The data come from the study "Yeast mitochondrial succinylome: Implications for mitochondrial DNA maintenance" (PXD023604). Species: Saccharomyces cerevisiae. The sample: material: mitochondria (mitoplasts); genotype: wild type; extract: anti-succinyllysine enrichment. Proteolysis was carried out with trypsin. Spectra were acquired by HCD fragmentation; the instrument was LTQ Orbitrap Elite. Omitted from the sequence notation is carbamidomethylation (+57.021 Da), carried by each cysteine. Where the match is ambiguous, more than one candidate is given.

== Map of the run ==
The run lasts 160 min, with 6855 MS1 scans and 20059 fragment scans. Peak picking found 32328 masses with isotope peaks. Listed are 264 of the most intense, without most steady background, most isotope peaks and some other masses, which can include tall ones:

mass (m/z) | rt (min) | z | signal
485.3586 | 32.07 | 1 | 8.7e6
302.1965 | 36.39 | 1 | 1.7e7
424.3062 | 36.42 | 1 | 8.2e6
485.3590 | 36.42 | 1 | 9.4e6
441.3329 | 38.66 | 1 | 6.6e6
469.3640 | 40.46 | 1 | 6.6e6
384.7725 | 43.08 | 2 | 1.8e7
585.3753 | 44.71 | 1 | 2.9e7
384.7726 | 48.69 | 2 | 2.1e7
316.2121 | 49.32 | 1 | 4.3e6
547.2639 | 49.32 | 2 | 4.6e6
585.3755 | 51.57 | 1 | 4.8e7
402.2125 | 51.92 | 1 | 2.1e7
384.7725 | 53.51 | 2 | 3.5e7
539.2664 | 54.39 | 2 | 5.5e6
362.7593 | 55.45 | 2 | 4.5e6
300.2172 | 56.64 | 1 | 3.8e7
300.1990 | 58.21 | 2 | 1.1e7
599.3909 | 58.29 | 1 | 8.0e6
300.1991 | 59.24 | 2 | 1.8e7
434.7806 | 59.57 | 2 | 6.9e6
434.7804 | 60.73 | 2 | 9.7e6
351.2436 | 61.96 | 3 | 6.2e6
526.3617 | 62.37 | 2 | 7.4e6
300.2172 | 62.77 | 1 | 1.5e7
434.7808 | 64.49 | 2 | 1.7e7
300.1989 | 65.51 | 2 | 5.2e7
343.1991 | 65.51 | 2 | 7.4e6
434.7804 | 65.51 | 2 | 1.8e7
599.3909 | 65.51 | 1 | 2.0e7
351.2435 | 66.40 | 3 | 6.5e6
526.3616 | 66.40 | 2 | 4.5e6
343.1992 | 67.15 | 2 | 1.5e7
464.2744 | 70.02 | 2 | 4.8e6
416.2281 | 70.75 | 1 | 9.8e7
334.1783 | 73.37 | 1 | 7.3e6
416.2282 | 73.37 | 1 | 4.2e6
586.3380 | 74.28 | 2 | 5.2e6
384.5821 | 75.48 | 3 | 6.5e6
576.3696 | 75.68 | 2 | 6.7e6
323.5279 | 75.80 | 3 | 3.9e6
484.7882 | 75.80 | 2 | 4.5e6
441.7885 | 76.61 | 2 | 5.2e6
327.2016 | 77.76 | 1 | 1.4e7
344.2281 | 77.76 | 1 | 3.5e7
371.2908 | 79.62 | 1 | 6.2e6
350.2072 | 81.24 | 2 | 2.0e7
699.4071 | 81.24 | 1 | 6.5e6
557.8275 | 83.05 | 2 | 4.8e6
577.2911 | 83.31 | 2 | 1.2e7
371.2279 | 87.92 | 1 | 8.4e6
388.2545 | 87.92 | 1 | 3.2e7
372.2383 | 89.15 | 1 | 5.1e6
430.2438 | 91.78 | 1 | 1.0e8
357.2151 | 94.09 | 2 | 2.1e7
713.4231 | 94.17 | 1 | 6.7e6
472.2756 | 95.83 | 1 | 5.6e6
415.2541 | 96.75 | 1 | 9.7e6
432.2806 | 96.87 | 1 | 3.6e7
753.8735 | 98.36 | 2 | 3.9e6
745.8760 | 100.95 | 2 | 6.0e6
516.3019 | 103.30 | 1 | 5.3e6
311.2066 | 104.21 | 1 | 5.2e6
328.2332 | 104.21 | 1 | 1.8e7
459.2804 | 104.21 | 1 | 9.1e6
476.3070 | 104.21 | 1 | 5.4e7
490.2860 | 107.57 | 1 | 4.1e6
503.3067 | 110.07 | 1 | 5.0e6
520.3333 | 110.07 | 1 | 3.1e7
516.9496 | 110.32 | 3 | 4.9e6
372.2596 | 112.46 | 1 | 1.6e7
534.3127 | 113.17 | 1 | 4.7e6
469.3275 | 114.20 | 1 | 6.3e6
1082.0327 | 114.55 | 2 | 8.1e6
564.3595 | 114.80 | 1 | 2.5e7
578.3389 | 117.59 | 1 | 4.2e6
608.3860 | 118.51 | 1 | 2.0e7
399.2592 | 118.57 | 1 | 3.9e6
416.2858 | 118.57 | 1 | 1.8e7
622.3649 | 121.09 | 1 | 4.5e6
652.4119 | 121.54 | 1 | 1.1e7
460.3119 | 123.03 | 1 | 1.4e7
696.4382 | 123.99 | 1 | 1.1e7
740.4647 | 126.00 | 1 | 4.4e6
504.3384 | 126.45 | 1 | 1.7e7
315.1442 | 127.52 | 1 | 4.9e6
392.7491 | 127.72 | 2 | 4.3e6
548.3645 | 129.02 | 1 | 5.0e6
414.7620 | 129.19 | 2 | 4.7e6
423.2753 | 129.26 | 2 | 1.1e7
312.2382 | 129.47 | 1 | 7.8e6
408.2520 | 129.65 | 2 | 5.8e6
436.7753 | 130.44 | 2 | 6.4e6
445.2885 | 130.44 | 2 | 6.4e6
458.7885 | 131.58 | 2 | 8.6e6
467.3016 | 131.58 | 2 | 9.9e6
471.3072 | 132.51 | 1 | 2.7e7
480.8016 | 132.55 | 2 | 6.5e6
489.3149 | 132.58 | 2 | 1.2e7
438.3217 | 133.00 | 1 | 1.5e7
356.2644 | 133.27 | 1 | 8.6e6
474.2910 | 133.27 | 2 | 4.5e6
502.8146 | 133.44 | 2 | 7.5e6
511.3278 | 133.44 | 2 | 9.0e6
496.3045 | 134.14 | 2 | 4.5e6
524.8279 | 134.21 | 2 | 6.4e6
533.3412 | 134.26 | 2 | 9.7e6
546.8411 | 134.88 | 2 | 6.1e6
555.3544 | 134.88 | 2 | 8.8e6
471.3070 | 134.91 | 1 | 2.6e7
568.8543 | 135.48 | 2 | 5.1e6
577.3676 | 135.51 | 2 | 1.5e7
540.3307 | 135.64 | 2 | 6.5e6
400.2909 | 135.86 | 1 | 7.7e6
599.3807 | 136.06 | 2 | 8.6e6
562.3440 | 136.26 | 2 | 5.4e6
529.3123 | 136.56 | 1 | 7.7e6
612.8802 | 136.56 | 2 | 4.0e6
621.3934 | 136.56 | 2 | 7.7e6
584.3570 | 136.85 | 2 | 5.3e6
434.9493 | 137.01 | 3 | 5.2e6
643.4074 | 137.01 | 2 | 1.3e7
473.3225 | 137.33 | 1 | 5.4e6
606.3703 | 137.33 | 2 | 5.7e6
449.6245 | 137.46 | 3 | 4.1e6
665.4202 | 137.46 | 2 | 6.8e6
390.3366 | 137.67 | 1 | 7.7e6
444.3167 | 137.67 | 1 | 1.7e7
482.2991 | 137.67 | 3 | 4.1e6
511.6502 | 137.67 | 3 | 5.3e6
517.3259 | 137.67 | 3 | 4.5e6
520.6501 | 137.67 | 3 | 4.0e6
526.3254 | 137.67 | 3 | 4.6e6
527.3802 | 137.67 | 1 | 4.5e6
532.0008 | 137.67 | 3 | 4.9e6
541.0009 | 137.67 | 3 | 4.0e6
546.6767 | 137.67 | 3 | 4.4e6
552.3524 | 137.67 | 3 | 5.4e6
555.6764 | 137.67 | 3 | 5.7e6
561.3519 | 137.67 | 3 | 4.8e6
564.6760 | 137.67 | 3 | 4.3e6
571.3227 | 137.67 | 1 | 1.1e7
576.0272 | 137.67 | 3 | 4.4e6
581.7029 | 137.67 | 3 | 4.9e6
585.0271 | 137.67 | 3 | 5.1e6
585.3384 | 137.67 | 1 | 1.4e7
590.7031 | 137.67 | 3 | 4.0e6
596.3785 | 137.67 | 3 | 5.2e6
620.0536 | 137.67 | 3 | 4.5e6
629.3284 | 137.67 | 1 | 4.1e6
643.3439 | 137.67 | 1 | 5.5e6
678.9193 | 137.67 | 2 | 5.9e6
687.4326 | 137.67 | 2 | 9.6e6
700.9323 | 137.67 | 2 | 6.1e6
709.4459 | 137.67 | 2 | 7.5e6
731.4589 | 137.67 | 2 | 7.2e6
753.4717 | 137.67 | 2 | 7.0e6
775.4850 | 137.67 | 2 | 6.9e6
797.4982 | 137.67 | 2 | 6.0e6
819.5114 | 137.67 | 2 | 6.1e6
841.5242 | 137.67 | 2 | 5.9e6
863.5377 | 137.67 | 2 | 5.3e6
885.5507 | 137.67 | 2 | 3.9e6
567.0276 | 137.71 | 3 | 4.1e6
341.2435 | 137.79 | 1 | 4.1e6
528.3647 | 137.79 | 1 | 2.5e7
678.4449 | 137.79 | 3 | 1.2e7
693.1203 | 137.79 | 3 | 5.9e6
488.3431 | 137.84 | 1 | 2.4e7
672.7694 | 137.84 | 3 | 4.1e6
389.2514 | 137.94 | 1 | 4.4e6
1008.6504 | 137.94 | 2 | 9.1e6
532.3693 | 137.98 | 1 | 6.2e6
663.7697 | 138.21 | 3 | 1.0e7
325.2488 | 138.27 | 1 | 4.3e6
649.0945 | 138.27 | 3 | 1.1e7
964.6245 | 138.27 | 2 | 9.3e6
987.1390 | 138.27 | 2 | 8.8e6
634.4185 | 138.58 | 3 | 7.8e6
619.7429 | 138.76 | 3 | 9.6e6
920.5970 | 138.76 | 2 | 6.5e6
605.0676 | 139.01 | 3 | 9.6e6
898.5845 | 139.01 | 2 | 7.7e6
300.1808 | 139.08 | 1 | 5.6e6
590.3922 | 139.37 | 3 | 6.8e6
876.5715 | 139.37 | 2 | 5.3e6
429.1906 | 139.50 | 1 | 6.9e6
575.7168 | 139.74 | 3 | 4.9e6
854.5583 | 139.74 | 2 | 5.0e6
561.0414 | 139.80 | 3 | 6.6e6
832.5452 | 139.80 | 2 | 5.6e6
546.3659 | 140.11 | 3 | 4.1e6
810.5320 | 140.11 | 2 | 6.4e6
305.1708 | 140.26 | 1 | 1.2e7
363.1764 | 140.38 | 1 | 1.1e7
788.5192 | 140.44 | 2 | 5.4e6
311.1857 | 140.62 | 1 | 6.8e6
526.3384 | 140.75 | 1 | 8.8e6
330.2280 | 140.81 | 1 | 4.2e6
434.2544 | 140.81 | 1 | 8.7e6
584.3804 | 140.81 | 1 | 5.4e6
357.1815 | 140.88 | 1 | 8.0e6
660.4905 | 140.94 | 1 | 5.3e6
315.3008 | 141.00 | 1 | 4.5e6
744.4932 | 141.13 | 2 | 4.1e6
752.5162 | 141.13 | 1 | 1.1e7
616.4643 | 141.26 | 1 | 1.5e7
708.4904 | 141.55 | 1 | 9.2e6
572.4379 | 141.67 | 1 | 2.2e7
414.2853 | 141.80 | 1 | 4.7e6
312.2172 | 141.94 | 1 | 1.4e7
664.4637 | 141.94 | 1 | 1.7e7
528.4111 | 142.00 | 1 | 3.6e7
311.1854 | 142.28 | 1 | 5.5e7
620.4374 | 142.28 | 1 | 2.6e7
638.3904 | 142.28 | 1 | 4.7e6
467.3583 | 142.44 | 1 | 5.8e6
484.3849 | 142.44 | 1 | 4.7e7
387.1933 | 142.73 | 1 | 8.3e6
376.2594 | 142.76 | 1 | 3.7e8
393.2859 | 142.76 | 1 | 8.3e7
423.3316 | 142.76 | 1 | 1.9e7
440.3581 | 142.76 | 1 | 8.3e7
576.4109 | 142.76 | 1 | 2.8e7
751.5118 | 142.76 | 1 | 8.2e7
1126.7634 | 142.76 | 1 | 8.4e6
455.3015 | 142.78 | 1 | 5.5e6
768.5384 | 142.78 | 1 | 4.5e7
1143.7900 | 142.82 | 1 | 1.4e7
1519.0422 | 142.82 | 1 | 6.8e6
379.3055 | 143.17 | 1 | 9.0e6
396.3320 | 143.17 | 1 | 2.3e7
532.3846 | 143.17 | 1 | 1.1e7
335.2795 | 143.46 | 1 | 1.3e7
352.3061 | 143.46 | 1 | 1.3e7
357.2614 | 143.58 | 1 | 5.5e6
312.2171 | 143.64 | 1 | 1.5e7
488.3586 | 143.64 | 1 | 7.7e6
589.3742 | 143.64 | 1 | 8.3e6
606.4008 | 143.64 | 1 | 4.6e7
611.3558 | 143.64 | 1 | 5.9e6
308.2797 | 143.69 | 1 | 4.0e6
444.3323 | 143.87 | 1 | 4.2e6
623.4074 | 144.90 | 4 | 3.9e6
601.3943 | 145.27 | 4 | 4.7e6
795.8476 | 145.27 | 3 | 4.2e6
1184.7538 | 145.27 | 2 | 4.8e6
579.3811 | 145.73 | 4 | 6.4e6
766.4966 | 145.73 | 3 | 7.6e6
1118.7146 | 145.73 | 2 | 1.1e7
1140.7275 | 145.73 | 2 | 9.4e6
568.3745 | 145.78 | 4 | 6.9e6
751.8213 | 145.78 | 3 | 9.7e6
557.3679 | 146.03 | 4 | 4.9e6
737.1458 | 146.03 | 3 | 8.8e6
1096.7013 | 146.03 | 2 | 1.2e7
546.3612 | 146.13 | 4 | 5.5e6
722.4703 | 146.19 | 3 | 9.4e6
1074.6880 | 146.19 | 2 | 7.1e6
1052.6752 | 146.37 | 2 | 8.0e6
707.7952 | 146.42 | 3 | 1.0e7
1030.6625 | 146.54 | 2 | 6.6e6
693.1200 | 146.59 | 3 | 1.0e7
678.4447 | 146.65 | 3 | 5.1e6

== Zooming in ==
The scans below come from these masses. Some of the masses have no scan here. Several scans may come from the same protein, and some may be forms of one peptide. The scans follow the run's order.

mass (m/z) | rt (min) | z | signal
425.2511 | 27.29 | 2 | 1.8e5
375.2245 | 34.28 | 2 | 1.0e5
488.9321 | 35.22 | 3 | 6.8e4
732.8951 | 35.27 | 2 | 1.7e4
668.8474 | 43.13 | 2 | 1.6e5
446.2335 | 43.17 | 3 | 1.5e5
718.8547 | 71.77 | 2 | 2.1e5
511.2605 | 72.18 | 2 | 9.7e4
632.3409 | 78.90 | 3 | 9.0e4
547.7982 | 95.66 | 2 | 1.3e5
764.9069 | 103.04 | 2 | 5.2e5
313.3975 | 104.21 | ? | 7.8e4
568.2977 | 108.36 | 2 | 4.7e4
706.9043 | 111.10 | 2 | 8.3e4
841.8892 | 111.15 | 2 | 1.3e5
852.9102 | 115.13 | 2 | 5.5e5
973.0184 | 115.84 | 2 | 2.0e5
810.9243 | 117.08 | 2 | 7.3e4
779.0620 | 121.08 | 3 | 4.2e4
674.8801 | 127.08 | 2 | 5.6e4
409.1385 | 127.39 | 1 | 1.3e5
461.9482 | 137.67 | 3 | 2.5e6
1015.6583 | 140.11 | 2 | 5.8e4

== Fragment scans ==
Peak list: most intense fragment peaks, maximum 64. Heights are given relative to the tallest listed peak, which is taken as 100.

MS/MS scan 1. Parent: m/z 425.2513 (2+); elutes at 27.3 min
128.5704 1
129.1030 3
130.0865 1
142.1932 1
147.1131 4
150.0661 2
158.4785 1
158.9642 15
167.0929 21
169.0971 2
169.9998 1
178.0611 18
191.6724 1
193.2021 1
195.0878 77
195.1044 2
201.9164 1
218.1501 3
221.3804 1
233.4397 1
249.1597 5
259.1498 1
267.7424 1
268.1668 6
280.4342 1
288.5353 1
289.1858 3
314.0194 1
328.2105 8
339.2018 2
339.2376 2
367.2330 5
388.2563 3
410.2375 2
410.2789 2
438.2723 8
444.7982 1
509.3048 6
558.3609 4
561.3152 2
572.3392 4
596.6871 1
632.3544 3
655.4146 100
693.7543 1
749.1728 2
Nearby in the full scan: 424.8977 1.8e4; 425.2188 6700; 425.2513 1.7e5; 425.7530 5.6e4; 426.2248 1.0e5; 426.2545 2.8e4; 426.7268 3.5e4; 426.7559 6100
Top hit: GHPAVVAAK
Probability correct: 99%
Lower-ranked matches: none
Fragment ions:
y1: 147.1131
y2: 218.1501
y3: 289.1858
y4: 388.2563
y6: 558.3609
y7: 655.4146
y7++: 328.2105
b2: 195.0878
b6: 561.3152
b7: 632.3544
y1-H2O: 129.1030
y1-NH3: 130.0865
a2: 167.0929
internal PA: 169.0971
internal PAV: 268.1668
internal PAVV: 367.2330
internal PAVVA: 438.2723
internal PAVVAA: 509.3048

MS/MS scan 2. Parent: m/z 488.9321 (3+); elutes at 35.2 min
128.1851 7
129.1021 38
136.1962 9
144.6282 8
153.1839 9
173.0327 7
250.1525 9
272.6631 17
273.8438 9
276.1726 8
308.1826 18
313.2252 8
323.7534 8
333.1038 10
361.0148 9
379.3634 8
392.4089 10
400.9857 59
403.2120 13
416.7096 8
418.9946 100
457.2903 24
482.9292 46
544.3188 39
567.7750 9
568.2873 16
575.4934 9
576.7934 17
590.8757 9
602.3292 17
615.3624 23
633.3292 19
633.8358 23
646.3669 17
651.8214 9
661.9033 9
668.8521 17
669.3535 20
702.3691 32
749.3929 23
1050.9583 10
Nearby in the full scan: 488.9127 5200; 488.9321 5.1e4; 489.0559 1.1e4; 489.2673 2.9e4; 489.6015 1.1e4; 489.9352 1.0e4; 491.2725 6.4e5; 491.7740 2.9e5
Top hit: KAIESYGTASGKPR
Probability correct: 99%
Lower-ranked matches: none
Fragment ions:
y4: 457.2903
y5: 544.3188
y5++: 272.6631
y6: 615.3624
y6++: 308.1826
y11++: 576.7934
y12++: 633.3292
y13++: 668.8521
b3: 313.2252
b7: 749.3929
y11-H2O++: 567.7750
b8-H2O++: 416.7096
precursor-H2O+++: 482.9292
y12++ M+1: 633.8358
y13++ M+1: 669.3535

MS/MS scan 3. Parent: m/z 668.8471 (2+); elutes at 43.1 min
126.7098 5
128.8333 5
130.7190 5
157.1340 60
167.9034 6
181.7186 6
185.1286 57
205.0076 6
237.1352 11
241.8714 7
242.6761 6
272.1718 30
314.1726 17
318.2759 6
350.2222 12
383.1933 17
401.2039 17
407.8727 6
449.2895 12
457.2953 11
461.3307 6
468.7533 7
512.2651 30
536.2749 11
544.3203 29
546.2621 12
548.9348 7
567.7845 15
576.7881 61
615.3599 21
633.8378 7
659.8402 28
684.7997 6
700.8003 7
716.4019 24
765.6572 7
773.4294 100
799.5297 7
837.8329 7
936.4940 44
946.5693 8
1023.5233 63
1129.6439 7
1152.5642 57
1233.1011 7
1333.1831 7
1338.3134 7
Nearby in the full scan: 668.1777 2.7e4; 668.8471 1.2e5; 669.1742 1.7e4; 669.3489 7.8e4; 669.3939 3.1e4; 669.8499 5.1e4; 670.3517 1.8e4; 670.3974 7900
Against scan 2, the neutral mass is about 128.09 Da lighter. Shared peaks include that scan's y4, y5, y6 and y11++. Moved by the same mass: scan 2's b3 to 185.1286 (b2 here).
Top hit: AIESYGTASGKPR
Probability correct: 99%
Lower-ranked matches: none
Fragment ions:
y2: 272.1718
y4: 457.2953
y5: 544.3203
y6: 615.3599
y7: 716.4019
y8: 773.4294
y9: 936.4940
y9++: 468.7533
y10: 1023.5233
y10++: 512.2651
y11: 1152.5642
y11++: 576.7881
b2: 185.1286
b3: 314.1726
b4: 401.2039
y11-H2O++: 567.7845
b4-H2O: 383.1933
b5-H2O: 546.2621
a2: 157.1340
precursor-H2O++: 659.8402

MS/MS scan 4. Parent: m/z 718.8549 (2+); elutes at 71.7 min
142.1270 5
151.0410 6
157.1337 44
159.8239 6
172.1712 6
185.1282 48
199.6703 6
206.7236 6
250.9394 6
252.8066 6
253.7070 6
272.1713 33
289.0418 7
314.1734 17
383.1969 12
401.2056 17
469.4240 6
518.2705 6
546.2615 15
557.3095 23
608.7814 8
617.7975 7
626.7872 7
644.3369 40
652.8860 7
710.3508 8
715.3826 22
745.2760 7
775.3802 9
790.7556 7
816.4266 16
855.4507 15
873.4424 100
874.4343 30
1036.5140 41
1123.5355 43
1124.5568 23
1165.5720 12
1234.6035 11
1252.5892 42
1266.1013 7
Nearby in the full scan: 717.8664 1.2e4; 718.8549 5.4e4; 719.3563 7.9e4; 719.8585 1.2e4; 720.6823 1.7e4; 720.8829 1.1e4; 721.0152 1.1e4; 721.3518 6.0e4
Relative to scan 3, the neutral mass is about 100.02 Da heavier. Recurring here: that scan's b2, b3, b4 and y2. Shifted by that mass: scan 3's y4 to 557.3095, y5 to 644.3369, y6 to 715.3826, y7 to 816.4266, y8 to 873.4424.
Top hit: AIESYGTASGK[Succinyl]PR
Probability correct: 99%
Lower-ranked matches: none
Fragment ions:
y2: 272.1713
y4: 557.3095
y5: 644.3369
y6: 715.3826
y7: 816.4266
y8: 873.4424
y9: 1036.5140
y10: 1123.5355
y11: 1252.5892
y11++: 626.7872
b2: 185.1282
b3: 314.1734
b4: 401.2056
y8-H2O: 855.4507
y11-H2O++: 617.7975
b4-H2O: 383.1969
b5-H2O: 546.2615
b8-H2O: 775.3802
a2: 157.1337
precursor-NH3++: 710.3508

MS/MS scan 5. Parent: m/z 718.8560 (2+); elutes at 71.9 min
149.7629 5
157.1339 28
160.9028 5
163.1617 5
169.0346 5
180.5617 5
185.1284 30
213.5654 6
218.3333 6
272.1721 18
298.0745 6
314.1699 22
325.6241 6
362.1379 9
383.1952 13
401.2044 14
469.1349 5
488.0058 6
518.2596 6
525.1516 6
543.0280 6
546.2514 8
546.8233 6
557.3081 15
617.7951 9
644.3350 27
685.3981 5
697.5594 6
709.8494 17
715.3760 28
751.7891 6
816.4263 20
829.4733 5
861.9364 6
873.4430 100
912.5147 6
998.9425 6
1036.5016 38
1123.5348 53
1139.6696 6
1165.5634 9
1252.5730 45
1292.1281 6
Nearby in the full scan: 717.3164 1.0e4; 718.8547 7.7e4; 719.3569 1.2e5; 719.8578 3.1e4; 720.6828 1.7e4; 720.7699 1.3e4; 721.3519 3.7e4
The same precursor as scan 4 and at about the same time. Recurring here: scan 4's y4, y5, y6, y7, y8, y9, y10 and y11.
Top hit: AIESYGTASGK[Succinyl]PR
Probability correct: 99%
Lower-ranked matches: none
Fragment ions:
y2: 272.1721
y4: 557.3081
y5: 644.3350
y6: 715.3760
y7: 816.4263
y8: 873.4430
y9: 1036.5016
y10: 1123.5348
y11: 1252.5730
b2: 185.1284
b3: 314.1699
b4: 401.2044
y11-H2O++: 617.7951
b4-H2O: 383.1952
b5-H2O: 546.2514
a2: 157.1339
precursor-H2O++: 709.8494

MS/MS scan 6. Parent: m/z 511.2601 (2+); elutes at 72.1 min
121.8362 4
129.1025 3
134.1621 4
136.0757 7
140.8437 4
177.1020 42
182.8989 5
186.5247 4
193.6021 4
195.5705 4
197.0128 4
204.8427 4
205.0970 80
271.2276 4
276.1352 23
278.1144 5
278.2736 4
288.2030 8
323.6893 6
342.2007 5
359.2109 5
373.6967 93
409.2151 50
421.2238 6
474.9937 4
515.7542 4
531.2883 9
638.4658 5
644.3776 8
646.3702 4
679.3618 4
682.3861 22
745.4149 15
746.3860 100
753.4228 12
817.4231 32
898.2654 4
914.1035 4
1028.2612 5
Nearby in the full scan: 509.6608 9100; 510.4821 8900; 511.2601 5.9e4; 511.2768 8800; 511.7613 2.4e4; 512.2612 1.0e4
Top hit: GFAPK[Succinyl]VM[Oxidation]R
Probability correct: 80%
Lower-ranked matches: none
Fragment ions:
y3: 421.2238
y5: 746.3860
y5++: 373.6967
y6: 817.4231
y6++: 409.2151
b2: 205.0970
b3: 276.1352
y5-CH4SO: 682.3861
y6-CH4SO: 753.4228
a2: 177.1020

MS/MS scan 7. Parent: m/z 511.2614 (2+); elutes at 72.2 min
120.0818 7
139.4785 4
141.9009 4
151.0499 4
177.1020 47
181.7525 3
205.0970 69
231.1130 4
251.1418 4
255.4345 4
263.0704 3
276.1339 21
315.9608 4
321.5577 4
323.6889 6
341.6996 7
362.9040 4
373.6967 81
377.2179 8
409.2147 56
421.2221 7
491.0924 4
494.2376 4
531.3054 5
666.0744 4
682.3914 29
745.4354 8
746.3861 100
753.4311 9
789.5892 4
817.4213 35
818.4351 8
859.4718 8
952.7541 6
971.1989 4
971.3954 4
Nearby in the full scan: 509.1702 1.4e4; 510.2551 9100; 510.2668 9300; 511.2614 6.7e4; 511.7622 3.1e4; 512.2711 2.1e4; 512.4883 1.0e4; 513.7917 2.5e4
Top hit: GFAPK[Succinyl]VM[Oxidation]R
Probability correct: 90%
Lower-ranked matches: none
Fragment ions:
y3: 421.2221
y5: 746.3861
y5++: 373.6967
y6: 817.4213
y6++: 409.2147
b2: 205.0970
b3: 276.1339
y5-CH4SO: 682.3914
y5-CH4SO++: 341.6996
y6-CH4SO++: 377.2179
a2: 177.1020
immonium F: 120.0818

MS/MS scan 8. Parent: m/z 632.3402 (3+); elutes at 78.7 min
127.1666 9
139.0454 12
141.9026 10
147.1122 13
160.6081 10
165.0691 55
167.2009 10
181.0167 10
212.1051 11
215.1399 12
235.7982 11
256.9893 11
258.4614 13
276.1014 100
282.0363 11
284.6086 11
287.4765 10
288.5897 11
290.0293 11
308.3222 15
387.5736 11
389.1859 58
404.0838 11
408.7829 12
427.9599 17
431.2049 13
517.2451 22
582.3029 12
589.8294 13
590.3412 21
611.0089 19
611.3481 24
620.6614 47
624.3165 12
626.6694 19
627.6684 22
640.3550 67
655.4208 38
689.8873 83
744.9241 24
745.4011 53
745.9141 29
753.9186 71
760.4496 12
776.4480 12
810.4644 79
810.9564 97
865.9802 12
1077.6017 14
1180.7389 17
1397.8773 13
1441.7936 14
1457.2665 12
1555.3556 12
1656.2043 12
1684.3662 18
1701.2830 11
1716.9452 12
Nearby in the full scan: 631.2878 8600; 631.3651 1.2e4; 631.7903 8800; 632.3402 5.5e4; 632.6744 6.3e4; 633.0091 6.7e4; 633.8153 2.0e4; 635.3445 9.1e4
Top hit: M[Oxidation]QLQVTTK[Succinyl]GHPAVVAAK
Probability correct: 85%
Lower-ranked matches: M[Oxidation]QLQVTTKGHPAVVAAK[Succinyl] [15%]
Positional isomers that this scan does not fully resolve.
Fragment ions for the first candidate:
y1: 147.1122
y7: 655.4208
y10: 1077.6017
y11++: 589.8294
y12++: 640.3550
y13++: 689.8873
y14++: 753.9186
y15++: 810.4644
b2: 276.1014
b3: 389.1859
b4: 517.2451
y14-H2O++: 744.9241
y14-NH3++: 745.4011
y16-NH3++: 865.9802
b2-CH4SO: 212.1051
precursor-CH4SO+++: 611.0089
precursor-NH3+++: 626.6694
precursor-CH4SO+++ M+1: 611.3481

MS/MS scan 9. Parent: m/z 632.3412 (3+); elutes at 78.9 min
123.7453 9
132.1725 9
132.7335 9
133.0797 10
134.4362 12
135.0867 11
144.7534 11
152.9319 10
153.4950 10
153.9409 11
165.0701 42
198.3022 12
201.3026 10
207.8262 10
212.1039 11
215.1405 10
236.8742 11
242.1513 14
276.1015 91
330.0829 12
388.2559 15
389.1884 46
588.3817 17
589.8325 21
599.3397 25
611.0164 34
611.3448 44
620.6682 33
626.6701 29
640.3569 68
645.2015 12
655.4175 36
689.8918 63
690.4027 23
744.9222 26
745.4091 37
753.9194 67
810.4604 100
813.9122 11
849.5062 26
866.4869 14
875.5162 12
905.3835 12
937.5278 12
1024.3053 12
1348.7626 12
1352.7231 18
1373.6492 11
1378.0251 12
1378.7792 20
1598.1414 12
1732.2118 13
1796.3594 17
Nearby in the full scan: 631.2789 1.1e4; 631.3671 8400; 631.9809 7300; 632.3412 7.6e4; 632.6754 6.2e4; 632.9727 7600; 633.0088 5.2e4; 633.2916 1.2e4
The same precursor as scan 8 and at about the same time. Recurring here: scan 8's b2, b3, y7, y11++, y12++, y13++, y14++ and y15++.
Top hit: M[Oxidation]QLQVTTK[Succinyl]GHPAVVAAK
Probability correct: 99%
Lower-ranked matches: none
Fragment ions:
y4: 388.2559
y7: 655.4175
y9: 849.5062
y11++: 589.8325
y12++: 640.3569
y13: 1378.7792
y13++: 689.8918
y14++: 753.9194
y15++: 810.4604
b2: 276.1015
b3: 389.1884
y14-H2O++: 744.9222
y14-NH3++: 745.4091
b2-CH4SO: 212.1039
precursor-NH3+++: 626.6701
internal QL: 242.1513

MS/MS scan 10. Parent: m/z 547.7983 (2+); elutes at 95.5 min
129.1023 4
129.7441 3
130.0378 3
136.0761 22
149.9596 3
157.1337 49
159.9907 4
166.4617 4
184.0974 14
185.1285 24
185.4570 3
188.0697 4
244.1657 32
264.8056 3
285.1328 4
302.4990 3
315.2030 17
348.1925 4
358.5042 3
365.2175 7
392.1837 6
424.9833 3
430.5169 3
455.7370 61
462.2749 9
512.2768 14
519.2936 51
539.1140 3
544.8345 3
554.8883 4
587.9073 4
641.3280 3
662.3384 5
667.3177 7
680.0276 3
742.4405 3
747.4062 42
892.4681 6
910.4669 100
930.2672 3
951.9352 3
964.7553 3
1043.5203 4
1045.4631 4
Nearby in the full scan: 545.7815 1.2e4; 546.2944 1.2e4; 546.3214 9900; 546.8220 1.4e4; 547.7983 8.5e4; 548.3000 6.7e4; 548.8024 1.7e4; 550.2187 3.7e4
Top hit: ALYK[Succinyl]GFAPK
Probability correct: 99%
Lower-ranked matches: none
Fragment ions:
y2: 244.1657
y3: 315.2030
y4: 462.2749
y5: 519.2936
y6: 747.4062
y7: 910.4669
y7++: 455.7370
y8++: 512.2768
b2: 185.1285
b3: 348.1925
y1-H2O: 129.1023
a2: 157.1337
internal YK[Succinyl]: 392.1837
immonium Y: 136.0761

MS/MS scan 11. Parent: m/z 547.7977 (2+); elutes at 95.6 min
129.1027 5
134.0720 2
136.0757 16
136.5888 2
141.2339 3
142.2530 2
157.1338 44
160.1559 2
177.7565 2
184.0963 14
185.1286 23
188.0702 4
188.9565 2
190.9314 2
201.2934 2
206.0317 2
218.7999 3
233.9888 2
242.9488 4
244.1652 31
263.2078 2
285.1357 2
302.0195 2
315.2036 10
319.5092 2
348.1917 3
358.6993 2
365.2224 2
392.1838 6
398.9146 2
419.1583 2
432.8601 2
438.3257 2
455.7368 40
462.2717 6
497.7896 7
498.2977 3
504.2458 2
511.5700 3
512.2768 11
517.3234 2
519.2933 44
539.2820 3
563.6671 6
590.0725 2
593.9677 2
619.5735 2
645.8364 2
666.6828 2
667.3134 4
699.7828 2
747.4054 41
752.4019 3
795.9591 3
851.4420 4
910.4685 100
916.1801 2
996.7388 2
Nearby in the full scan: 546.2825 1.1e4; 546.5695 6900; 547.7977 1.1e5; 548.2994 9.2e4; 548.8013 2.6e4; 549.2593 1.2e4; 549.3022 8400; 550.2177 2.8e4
The same precursor as scan 10 and at about the same time. Shared peaks include that scan's y2, y3, y4, y5, y6, y7, y7++ and y8++.
Top hit: ALYK[Succinyl]GFAPK
Probability correct: 99%
Lower-ranked matches: none
Fragment ions:
y2: 244.1652
y3: 315.2036
y4: 462.2717
y5: 519.2933
y6: 747.4054
y7: 910.4685
y7++: 455.7368
y8++: 512.2768
b2: 185.1286
b3: 348.1917
y1-H2O: 129.1027
a2: 157.1338
precursor-NH3++: 539.2820
internal YK[Succinyl]: 392.1838
internal K[Succinyl]GFA: 504.2458
immonium Y: 136.0757

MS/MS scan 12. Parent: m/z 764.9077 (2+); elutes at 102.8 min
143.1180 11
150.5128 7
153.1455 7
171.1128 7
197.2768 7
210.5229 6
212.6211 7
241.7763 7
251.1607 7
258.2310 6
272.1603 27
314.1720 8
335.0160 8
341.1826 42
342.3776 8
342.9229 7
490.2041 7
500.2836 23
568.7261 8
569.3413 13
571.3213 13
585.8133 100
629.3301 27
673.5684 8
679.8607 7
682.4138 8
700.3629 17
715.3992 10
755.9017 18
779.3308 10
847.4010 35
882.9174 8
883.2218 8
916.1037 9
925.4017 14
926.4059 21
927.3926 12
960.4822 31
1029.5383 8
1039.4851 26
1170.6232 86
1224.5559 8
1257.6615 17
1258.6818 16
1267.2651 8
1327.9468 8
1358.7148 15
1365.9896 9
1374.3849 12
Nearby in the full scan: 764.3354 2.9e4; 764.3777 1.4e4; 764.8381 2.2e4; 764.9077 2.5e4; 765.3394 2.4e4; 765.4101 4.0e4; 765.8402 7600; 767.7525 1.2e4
Top hit: GITSPILM[Oxidation]EAPK[Succinyl]R
Probability correct: 99%
Lower-ranked matches: none
Fragment ions:
y3: 500.2836
y4: 571.3213
y5: 700.3629
y6: 847.4010
y7: 960.4822
y9: 1170.6232
y9++: 585.8133
y10: 1257.6615
y10++: 629.3301
y11++: 679.8607
b2: 171.1128
b3: 272.1603
b7: 682.4138
b10: 1029.5383
b4-H2O: 341.1826
a2: 143.1180
precursor-H2O++: 755.9017

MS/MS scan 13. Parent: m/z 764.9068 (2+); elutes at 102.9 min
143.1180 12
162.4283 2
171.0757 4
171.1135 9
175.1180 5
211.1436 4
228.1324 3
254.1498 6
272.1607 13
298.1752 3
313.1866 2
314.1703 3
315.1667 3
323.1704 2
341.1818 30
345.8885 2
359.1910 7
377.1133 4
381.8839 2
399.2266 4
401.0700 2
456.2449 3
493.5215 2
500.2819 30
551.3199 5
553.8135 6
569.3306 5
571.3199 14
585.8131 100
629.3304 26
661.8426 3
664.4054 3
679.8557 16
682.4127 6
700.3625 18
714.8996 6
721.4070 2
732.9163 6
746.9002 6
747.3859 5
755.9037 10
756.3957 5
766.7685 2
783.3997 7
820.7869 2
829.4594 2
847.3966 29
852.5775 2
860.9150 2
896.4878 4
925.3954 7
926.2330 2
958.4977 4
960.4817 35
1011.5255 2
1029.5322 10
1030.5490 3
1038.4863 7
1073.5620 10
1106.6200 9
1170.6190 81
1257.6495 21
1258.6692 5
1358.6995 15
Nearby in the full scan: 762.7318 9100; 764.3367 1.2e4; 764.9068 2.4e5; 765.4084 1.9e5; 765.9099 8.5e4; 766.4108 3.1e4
The same precursor as scan 12 and at about the same time. Recurring here: scan 12's y5, y6, y7, y9, y9++, y10, y10++ and y11++.
Top hit: GITSPILM[Oxidation]EAPK[Succinyl]R
Probability correct: 99%
Lower-ranked matches: none
Fragment ions:
y1: 175.1180
y3: 500.2819
y4: 571.3199
y5: 700.3625
y6: 847.3966
y7: 960.4817
y8: 1073.5620
y9: 1170.6190
y9++: 585.8131
y10: 1257.6495
y10++: 629.3304
y11: 1358.6995
y11++: 679.8557
b2: 171.1135
b3: 272.1607
b4: 359.1910
b5: 456.2449
b6: 569.3306
b7: 682.4127
b9: 958.4977
b10: 1029.5322
y6-CH4SO: 783.3997
y7-CH4SO: 896.4878
y9-CH4SO: 1106.6200
y9-CH4SO++: 553.8135
b3-H2O: 254.1498
b4-H2O: 341.1818
b6-H2O: 551.3199
b7-H2O: 664.4054
b10-H2O: 1011.5255
a2: 143.1180
precursor-H2O++: 755.9037
precursor-NH3++: 756.3957
internal PI: 211.1436
internal SPI: 298.1752
internal ITSP: 399.2266

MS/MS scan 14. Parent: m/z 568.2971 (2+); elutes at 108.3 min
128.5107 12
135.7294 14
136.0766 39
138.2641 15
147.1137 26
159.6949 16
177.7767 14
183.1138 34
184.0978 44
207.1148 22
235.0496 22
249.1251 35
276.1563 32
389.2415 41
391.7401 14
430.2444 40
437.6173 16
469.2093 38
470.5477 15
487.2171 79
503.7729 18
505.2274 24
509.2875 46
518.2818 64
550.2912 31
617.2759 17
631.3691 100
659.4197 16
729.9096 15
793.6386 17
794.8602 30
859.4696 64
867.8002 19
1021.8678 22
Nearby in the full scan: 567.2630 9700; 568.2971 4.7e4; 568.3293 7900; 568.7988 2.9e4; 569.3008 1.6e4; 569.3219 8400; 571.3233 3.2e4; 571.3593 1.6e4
Top hit: EFK[Succinyl]LELEK
Probability correct: 99%
Lower-ranked matches: none
Fragment ions:
y1: 147.1137
y2: 276.1563
y3: 389.2415
y4: 518.2818
y5: 631.3691
y6: 859.4696
y6++: 430.2444
y7++: 503.7729
b3: 505.2274
b3-H2O: 487.2171
a2: 249.1251

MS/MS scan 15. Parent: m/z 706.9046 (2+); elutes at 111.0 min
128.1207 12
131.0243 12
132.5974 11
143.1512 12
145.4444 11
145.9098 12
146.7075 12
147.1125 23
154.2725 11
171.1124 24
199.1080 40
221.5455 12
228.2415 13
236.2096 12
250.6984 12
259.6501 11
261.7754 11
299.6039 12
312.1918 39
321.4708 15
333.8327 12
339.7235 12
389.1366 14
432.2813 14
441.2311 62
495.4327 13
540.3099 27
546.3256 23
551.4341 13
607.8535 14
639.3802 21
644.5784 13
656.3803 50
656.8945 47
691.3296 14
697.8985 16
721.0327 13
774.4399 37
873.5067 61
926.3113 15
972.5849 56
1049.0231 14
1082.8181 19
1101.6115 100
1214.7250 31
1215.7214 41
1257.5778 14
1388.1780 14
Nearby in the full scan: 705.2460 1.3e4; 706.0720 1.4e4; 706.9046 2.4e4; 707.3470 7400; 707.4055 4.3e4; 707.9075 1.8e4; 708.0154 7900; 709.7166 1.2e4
Top hit: TPIEVVK[Succinyl]NSVVK
Probability correct: 99%
Lower-ranked matches: none
Fragment ions:
y1: 147.1125
y4: 432.2813
y5: 546.3256
y6: 774.4399
y7: 873.5067
y8: 972.5849
y9: 1101.6115
y10++: 607.8535
y11++: 656.3803
b2: 199.1080
b3: 312.1918
b4: 441.2311
b5: 540.3099
b6: 639.3802
a2: 171.1124
precursor-H2O++: 697.8985

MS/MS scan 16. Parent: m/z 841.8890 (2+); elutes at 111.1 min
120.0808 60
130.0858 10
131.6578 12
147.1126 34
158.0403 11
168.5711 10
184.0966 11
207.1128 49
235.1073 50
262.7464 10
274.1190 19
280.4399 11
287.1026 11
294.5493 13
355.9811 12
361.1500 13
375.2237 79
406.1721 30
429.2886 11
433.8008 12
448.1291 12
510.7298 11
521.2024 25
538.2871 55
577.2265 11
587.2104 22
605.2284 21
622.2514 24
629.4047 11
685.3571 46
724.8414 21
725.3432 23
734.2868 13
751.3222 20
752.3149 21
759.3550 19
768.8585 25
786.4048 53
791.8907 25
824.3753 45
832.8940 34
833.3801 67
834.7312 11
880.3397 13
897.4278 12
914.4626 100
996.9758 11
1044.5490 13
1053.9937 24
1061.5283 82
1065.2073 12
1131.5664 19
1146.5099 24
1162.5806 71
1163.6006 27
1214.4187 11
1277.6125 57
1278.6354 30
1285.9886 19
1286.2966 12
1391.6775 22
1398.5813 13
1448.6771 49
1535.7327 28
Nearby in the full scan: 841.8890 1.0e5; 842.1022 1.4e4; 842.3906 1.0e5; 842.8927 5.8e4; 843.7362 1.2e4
Top hit: FSGNDTFQTFYK[Succinyl]K
Probability correct: 98%
Lower-ranked matches: none
Fragment ions:
y1: 147.1126
y2: 375.2237
y3: 538.2871
y4: 685.3571
y5: 786.4048
y6: 914.4626
y7: 1061.5283
y8: 1162.5806
y9: 1277.6125
y11: 1448.6771
y11++: 724.8414
b2: 235.1073
b4: 406.1721
b5: 521.2024
b6: 622.2514
y1-NH3: 130.0858
y6-NH3: 897.4278
y12-H2O++: 759.3550
b3-H2O: 274.1190
b6-NH3: 605.2284
b8-NH3: 880.3397
a2: 207.1128
precursor-H2O++: 832.8940
precursor-NH3++: 833.3801
immonium F: 120.0808
y11++ M+1: 725.3432

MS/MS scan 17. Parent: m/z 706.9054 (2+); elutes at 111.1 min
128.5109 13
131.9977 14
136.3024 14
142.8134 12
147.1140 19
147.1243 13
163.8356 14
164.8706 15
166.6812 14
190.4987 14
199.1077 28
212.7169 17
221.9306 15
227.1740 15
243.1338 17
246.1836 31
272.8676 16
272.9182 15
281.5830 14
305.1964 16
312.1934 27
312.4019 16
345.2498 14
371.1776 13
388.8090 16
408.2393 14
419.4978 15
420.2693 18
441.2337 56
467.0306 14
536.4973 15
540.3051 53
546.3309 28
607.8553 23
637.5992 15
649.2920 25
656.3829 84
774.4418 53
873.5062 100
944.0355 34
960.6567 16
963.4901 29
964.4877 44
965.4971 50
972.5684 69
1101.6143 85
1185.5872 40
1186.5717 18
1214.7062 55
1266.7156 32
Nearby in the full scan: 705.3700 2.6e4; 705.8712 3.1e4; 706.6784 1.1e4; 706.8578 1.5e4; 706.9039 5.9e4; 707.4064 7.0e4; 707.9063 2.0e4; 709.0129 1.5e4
Same precursor as scan 15 and at about the same time. Shared peaks include scan 15's y1, y5, y6, y7, y8, y9, y10++ and y11++.
Top hit: TPIEVVK[Succinyl]NSVVK
Probability correct: 99%
Lower-ranked matches: none
Fragment ions:
y1: 147.1140
y2: 246.1836
y3: 345.2498
y5: 546.3309
y6: 774.4418
y7: 873.5062
y8: 972.5684
y9: 1101.6143
y10: 1214.7062
y10++: 607.8553
y11++: 656.3829
b2: 199.1077
b3: 312.1934
b4: 441.2337
b5: 540.3051
b11: 1266.7156
b8-NH3: 964.4877
internal IE: 243.1338
b8-NH3 M+1: 965.4971

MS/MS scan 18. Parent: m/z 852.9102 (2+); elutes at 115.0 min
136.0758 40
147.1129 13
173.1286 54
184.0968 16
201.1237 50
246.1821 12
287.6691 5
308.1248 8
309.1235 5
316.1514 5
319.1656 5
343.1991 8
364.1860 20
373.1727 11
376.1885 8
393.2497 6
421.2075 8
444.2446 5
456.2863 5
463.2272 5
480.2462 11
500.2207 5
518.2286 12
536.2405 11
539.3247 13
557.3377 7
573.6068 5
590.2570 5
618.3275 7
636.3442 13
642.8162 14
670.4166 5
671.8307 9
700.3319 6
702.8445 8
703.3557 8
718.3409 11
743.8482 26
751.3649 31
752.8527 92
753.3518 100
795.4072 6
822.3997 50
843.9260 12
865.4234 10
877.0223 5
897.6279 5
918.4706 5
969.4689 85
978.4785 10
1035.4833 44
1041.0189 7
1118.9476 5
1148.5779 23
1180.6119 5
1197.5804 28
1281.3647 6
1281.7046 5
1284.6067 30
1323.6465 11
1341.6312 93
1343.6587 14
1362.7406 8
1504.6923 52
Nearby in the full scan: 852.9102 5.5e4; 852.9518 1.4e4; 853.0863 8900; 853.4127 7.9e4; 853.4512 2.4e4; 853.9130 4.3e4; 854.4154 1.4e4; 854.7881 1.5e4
Top hit: SIYGSK[Succinyl]FADENFVK
Probability correct: 99%
Lower-ranked matches: none
Fragment ions:
y1: 147.1129
y2: 246.1821
y3: 393.2497
y5: 636.3442
y6: 751.3649
y7: 822.3997
y8: 969.4689
y9: 1197.5804
y10: 1284.6067
y10++: 642.8162
y11: 1341.6312
y12: 1504.6923
y12++: 752.8527
b2: 201.1237
b3: 364.1860
b4: 421.2075
y5-H2O: 618.3275
y12-H2O++: 743.8482
b6-H2O: 718.3409
a2: 173.1286
internal YGS: 308.1248
internal SK[Succinyl]: 316.1514
internal GSK[Succinyl]: 373.1727
internal K[Succinyl]F: 376.1885
immonium Y: 136.0758
y12++ M+1: 753.3518

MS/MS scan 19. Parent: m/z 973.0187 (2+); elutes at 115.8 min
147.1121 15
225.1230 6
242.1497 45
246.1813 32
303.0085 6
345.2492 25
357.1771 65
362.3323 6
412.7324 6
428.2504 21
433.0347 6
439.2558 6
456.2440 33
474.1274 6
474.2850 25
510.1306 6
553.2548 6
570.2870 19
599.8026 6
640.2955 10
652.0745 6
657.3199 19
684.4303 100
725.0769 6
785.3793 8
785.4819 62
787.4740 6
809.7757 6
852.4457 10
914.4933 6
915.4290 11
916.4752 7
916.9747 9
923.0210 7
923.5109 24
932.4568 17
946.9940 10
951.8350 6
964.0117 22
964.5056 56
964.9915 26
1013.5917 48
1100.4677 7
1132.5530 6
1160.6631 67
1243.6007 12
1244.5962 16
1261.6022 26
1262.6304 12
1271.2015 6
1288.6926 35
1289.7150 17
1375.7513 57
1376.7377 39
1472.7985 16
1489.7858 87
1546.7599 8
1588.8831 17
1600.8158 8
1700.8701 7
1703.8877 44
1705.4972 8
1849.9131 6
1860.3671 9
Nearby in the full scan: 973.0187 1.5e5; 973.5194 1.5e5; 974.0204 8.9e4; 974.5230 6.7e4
Top hit: LQDVNSQFK[Succinyl]TPIEVVK
Probability correct: 99%
Lower-ranked matches: none
Fragment ions:
y1: 147.1121
y2: 246.1813
y3: 345.2492
y4: 474.2850
y6: 684.4303
y7: 785.4819
y8: 1013.5917
y9: 1160.6631
y11: 1375.7513
y12: 1489.7858
y13: 1588.8831
y14: 1703.8877
y14++: 852.4457
y15++: 916.4752
b2: 242.1497
b3: 357.1771
b4: 456.2440
b5: 570.2870
b6: 657.3199
b7: 785.3793
b8: 932.4568
b10: 1261.6022
b2-NH3: 225.1230
b5-NH3: 553.2548
b6-NH3: 640.2955
b8-NH3: 915.4290
b10-H2O: 1243.6007
b10-NH3: 1244.5962
a4: 428.2504
precursor-H2O++: 964.0117
precursor-NH3++: 964.5056
internal PIEV: 439.2558
y15++ M+1: 916.9747

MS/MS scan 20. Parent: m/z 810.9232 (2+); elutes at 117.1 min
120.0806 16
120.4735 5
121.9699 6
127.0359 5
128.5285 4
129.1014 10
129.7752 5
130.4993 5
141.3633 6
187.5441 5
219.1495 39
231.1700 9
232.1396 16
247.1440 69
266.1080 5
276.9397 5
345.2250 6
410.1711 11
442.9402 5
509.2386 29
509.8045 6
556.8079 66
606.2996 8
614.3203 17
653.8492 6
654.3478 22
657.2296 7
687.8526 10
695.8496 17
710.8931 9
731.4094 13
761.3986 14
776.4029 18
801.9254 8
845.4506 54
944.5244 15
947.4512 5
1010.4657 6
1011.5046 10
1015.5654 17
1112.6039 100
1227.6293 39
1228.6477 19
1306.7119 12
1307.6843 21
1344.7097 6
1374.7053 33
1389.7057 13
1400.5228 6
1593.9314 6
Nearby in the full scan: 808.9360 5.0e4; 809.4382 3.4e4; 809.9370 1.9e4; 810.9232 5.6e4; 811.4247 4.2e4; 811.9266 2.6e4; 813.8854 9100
Top hit: VFFDPAVNGTK[Succinyl]IGR
Probability correct: 99%
Lower-ranked matches: none
Fragment ions:
y2: 232.1396
y3: 345.2250
y6: 731.4094
y7: 845.4506
y8: 944.5244
y9: 1015.5654
y10: 1112.6039
y10++: 556.8079
y11: 1227.6293
y11++: 614.3203
y12: 1374.7053
y12++: 687.8526
y13++: 761.3986
b2: 247.1440
b4: 509.2386
b5: 606.2996
b7: 776.4029
b9: 947.4512
b12: 1389.7057
a2: 219.1495
precursor-H2O++: 801.9254
internal FFD: 410.1711
immonium F: 120.0806

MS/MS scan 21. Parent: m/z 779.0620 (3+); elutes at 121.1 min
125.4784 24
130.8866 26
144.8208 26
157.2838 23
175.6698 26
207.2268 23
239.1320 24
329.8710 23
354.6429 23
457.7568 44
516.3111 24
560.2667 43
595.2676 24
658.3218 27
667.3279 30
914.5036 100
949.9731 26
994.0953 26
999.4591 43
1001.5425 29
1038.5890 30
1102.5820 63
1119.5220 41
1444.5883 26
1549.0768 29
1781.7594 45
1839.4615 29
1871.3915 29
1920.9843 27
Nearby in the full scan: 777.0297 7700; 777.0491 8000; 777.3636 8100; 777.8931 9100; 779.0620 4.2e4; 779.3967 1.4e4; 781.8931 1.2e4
Top hit: EGFSHLYK[Succinyl]GITSPILM[Oxidation]EAPK with an M+1 precursor
Probability correct: 40%
Lower-ranked matches: none
Fragment ions:
y8: 914.5036
y8++: 457.7568
y9: 1001.5425
y10: 1102.5820
b9: 1119.5220
b9++: 560.2667
b11++: 667.3279
y10-CH4SO: 1038.5890
b11-H2O++: 658.3218

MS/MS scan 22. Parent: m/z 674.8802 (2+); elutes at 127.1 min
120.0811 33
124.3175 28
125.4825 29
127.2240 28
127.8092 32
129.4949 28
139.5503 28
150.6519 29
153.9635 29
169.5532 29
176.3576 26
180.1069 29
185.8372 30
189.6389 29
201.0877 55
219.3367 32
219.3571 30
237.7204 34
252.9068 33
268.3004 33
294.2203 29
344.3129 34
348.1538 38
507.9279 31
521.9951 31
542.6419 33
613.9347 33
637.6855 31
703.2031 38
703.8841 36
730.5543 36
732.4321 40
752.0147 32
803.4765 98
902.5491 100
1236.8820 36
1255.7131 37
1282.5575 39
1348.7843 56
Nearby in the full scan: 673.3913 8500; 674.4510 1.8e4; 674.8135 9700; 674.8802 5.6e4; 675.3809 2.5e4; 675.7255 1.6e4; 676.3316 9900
Top hit: EAFVVAPFELVK
Probability correct: 80%
Lower-ranked matches: none
Fragment ions:
y6: 732.4321
y7: 803.4765
y8: 902.5491
b2: 201.0877
b3: 348.1538
immonium F: 120.0811

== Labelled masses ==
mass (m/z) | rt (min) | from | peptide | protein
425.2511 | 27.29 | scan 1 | GHPAVVAAK | ODC1
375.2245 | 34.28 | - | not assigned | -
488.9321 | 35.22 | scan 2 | KAIESYGTASGKPR | CPR3
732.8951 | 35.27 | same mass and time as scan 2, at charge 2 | KAIESYGTASGKPR | CPR3
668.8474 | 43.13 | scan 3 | AIESYGTASGKPR | CPR3
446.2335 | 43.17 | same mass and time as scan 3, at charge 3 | AIESYGTASGKPR | CPR3
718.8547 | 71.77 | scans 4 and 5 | AIESYGTASGK[Succinyl]PR | CPR3
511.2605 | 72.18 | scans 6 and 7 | GFAPK[Succinyl]VM[Oxidation]R | ODC1
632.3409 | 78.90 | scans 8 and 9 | M[Oxidation]QLQVTTK[Succinyl]GHPAVVAAK | ODC1
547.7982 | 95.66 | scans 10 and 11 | ALYK[Succinyl]GFAPK | ODC1
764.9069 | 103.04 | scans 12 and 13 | GITSPILM[Oxidation]EAPK[Succinyl]R | ODC1
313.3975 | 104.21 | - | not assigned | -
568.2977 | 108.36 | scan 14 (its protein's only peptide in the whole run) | EFK[Succinyl]LELEK | YGL041W-A (rests on one peptide)
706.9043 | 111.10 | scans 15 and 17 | TPIEVVK[Succinyl]NSVVK | ODC1
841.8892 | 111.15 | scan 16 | FSGNDTFQTFYK[Succinyl]K | ODC1
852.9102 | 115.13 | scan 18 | SIYGSK[Succinyl]FADENFVK | CPR3
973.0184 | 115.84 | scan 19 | LQDVNSQFK[Succinyl]TPIEVVK | ODC1
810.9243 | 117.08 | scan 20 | VFFDPAVNGTK[Succinyl]IGR | CPR3
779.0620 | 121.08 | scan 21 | EGFSHLYK[Succinyl]GITSPILM[Oxidation]EAPK with an M+1 precursor (only a guess) | ODC1, if the peptide is right
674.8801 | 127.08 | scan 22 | EAFVVAPFELVK (uncertain) | ODC1, if the peptide is right
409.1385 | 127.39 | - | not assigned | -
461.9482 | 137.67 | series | likely an ethoxylated polymer, in a series 44.026 Da apart in neutral mass | -
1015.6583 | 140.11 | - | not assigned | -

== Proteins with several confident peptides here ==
- Scans 1, 7, 8, 9, 10, 11, 12, 13, 15, 16, 17 and 19: 8 peptides of Mitochondrial 2-oxodicarboxylate carrier 1 (ODC1, Q03028). These scans cover residues 39-55, 83-95, 99-111, 150-170 and 271-282 of its 310 residues. Scans 6, 21 and 22 may belong here too.
- Scans 2, 3, 4, 5, 18 and 20: 4 peptides of Peptidyl-prolyl cis-trans isomerase C, mitochondrial (CPR3, P25719). These scans cover residues 24-37, 95-108 and 158-171 of its 182 residues.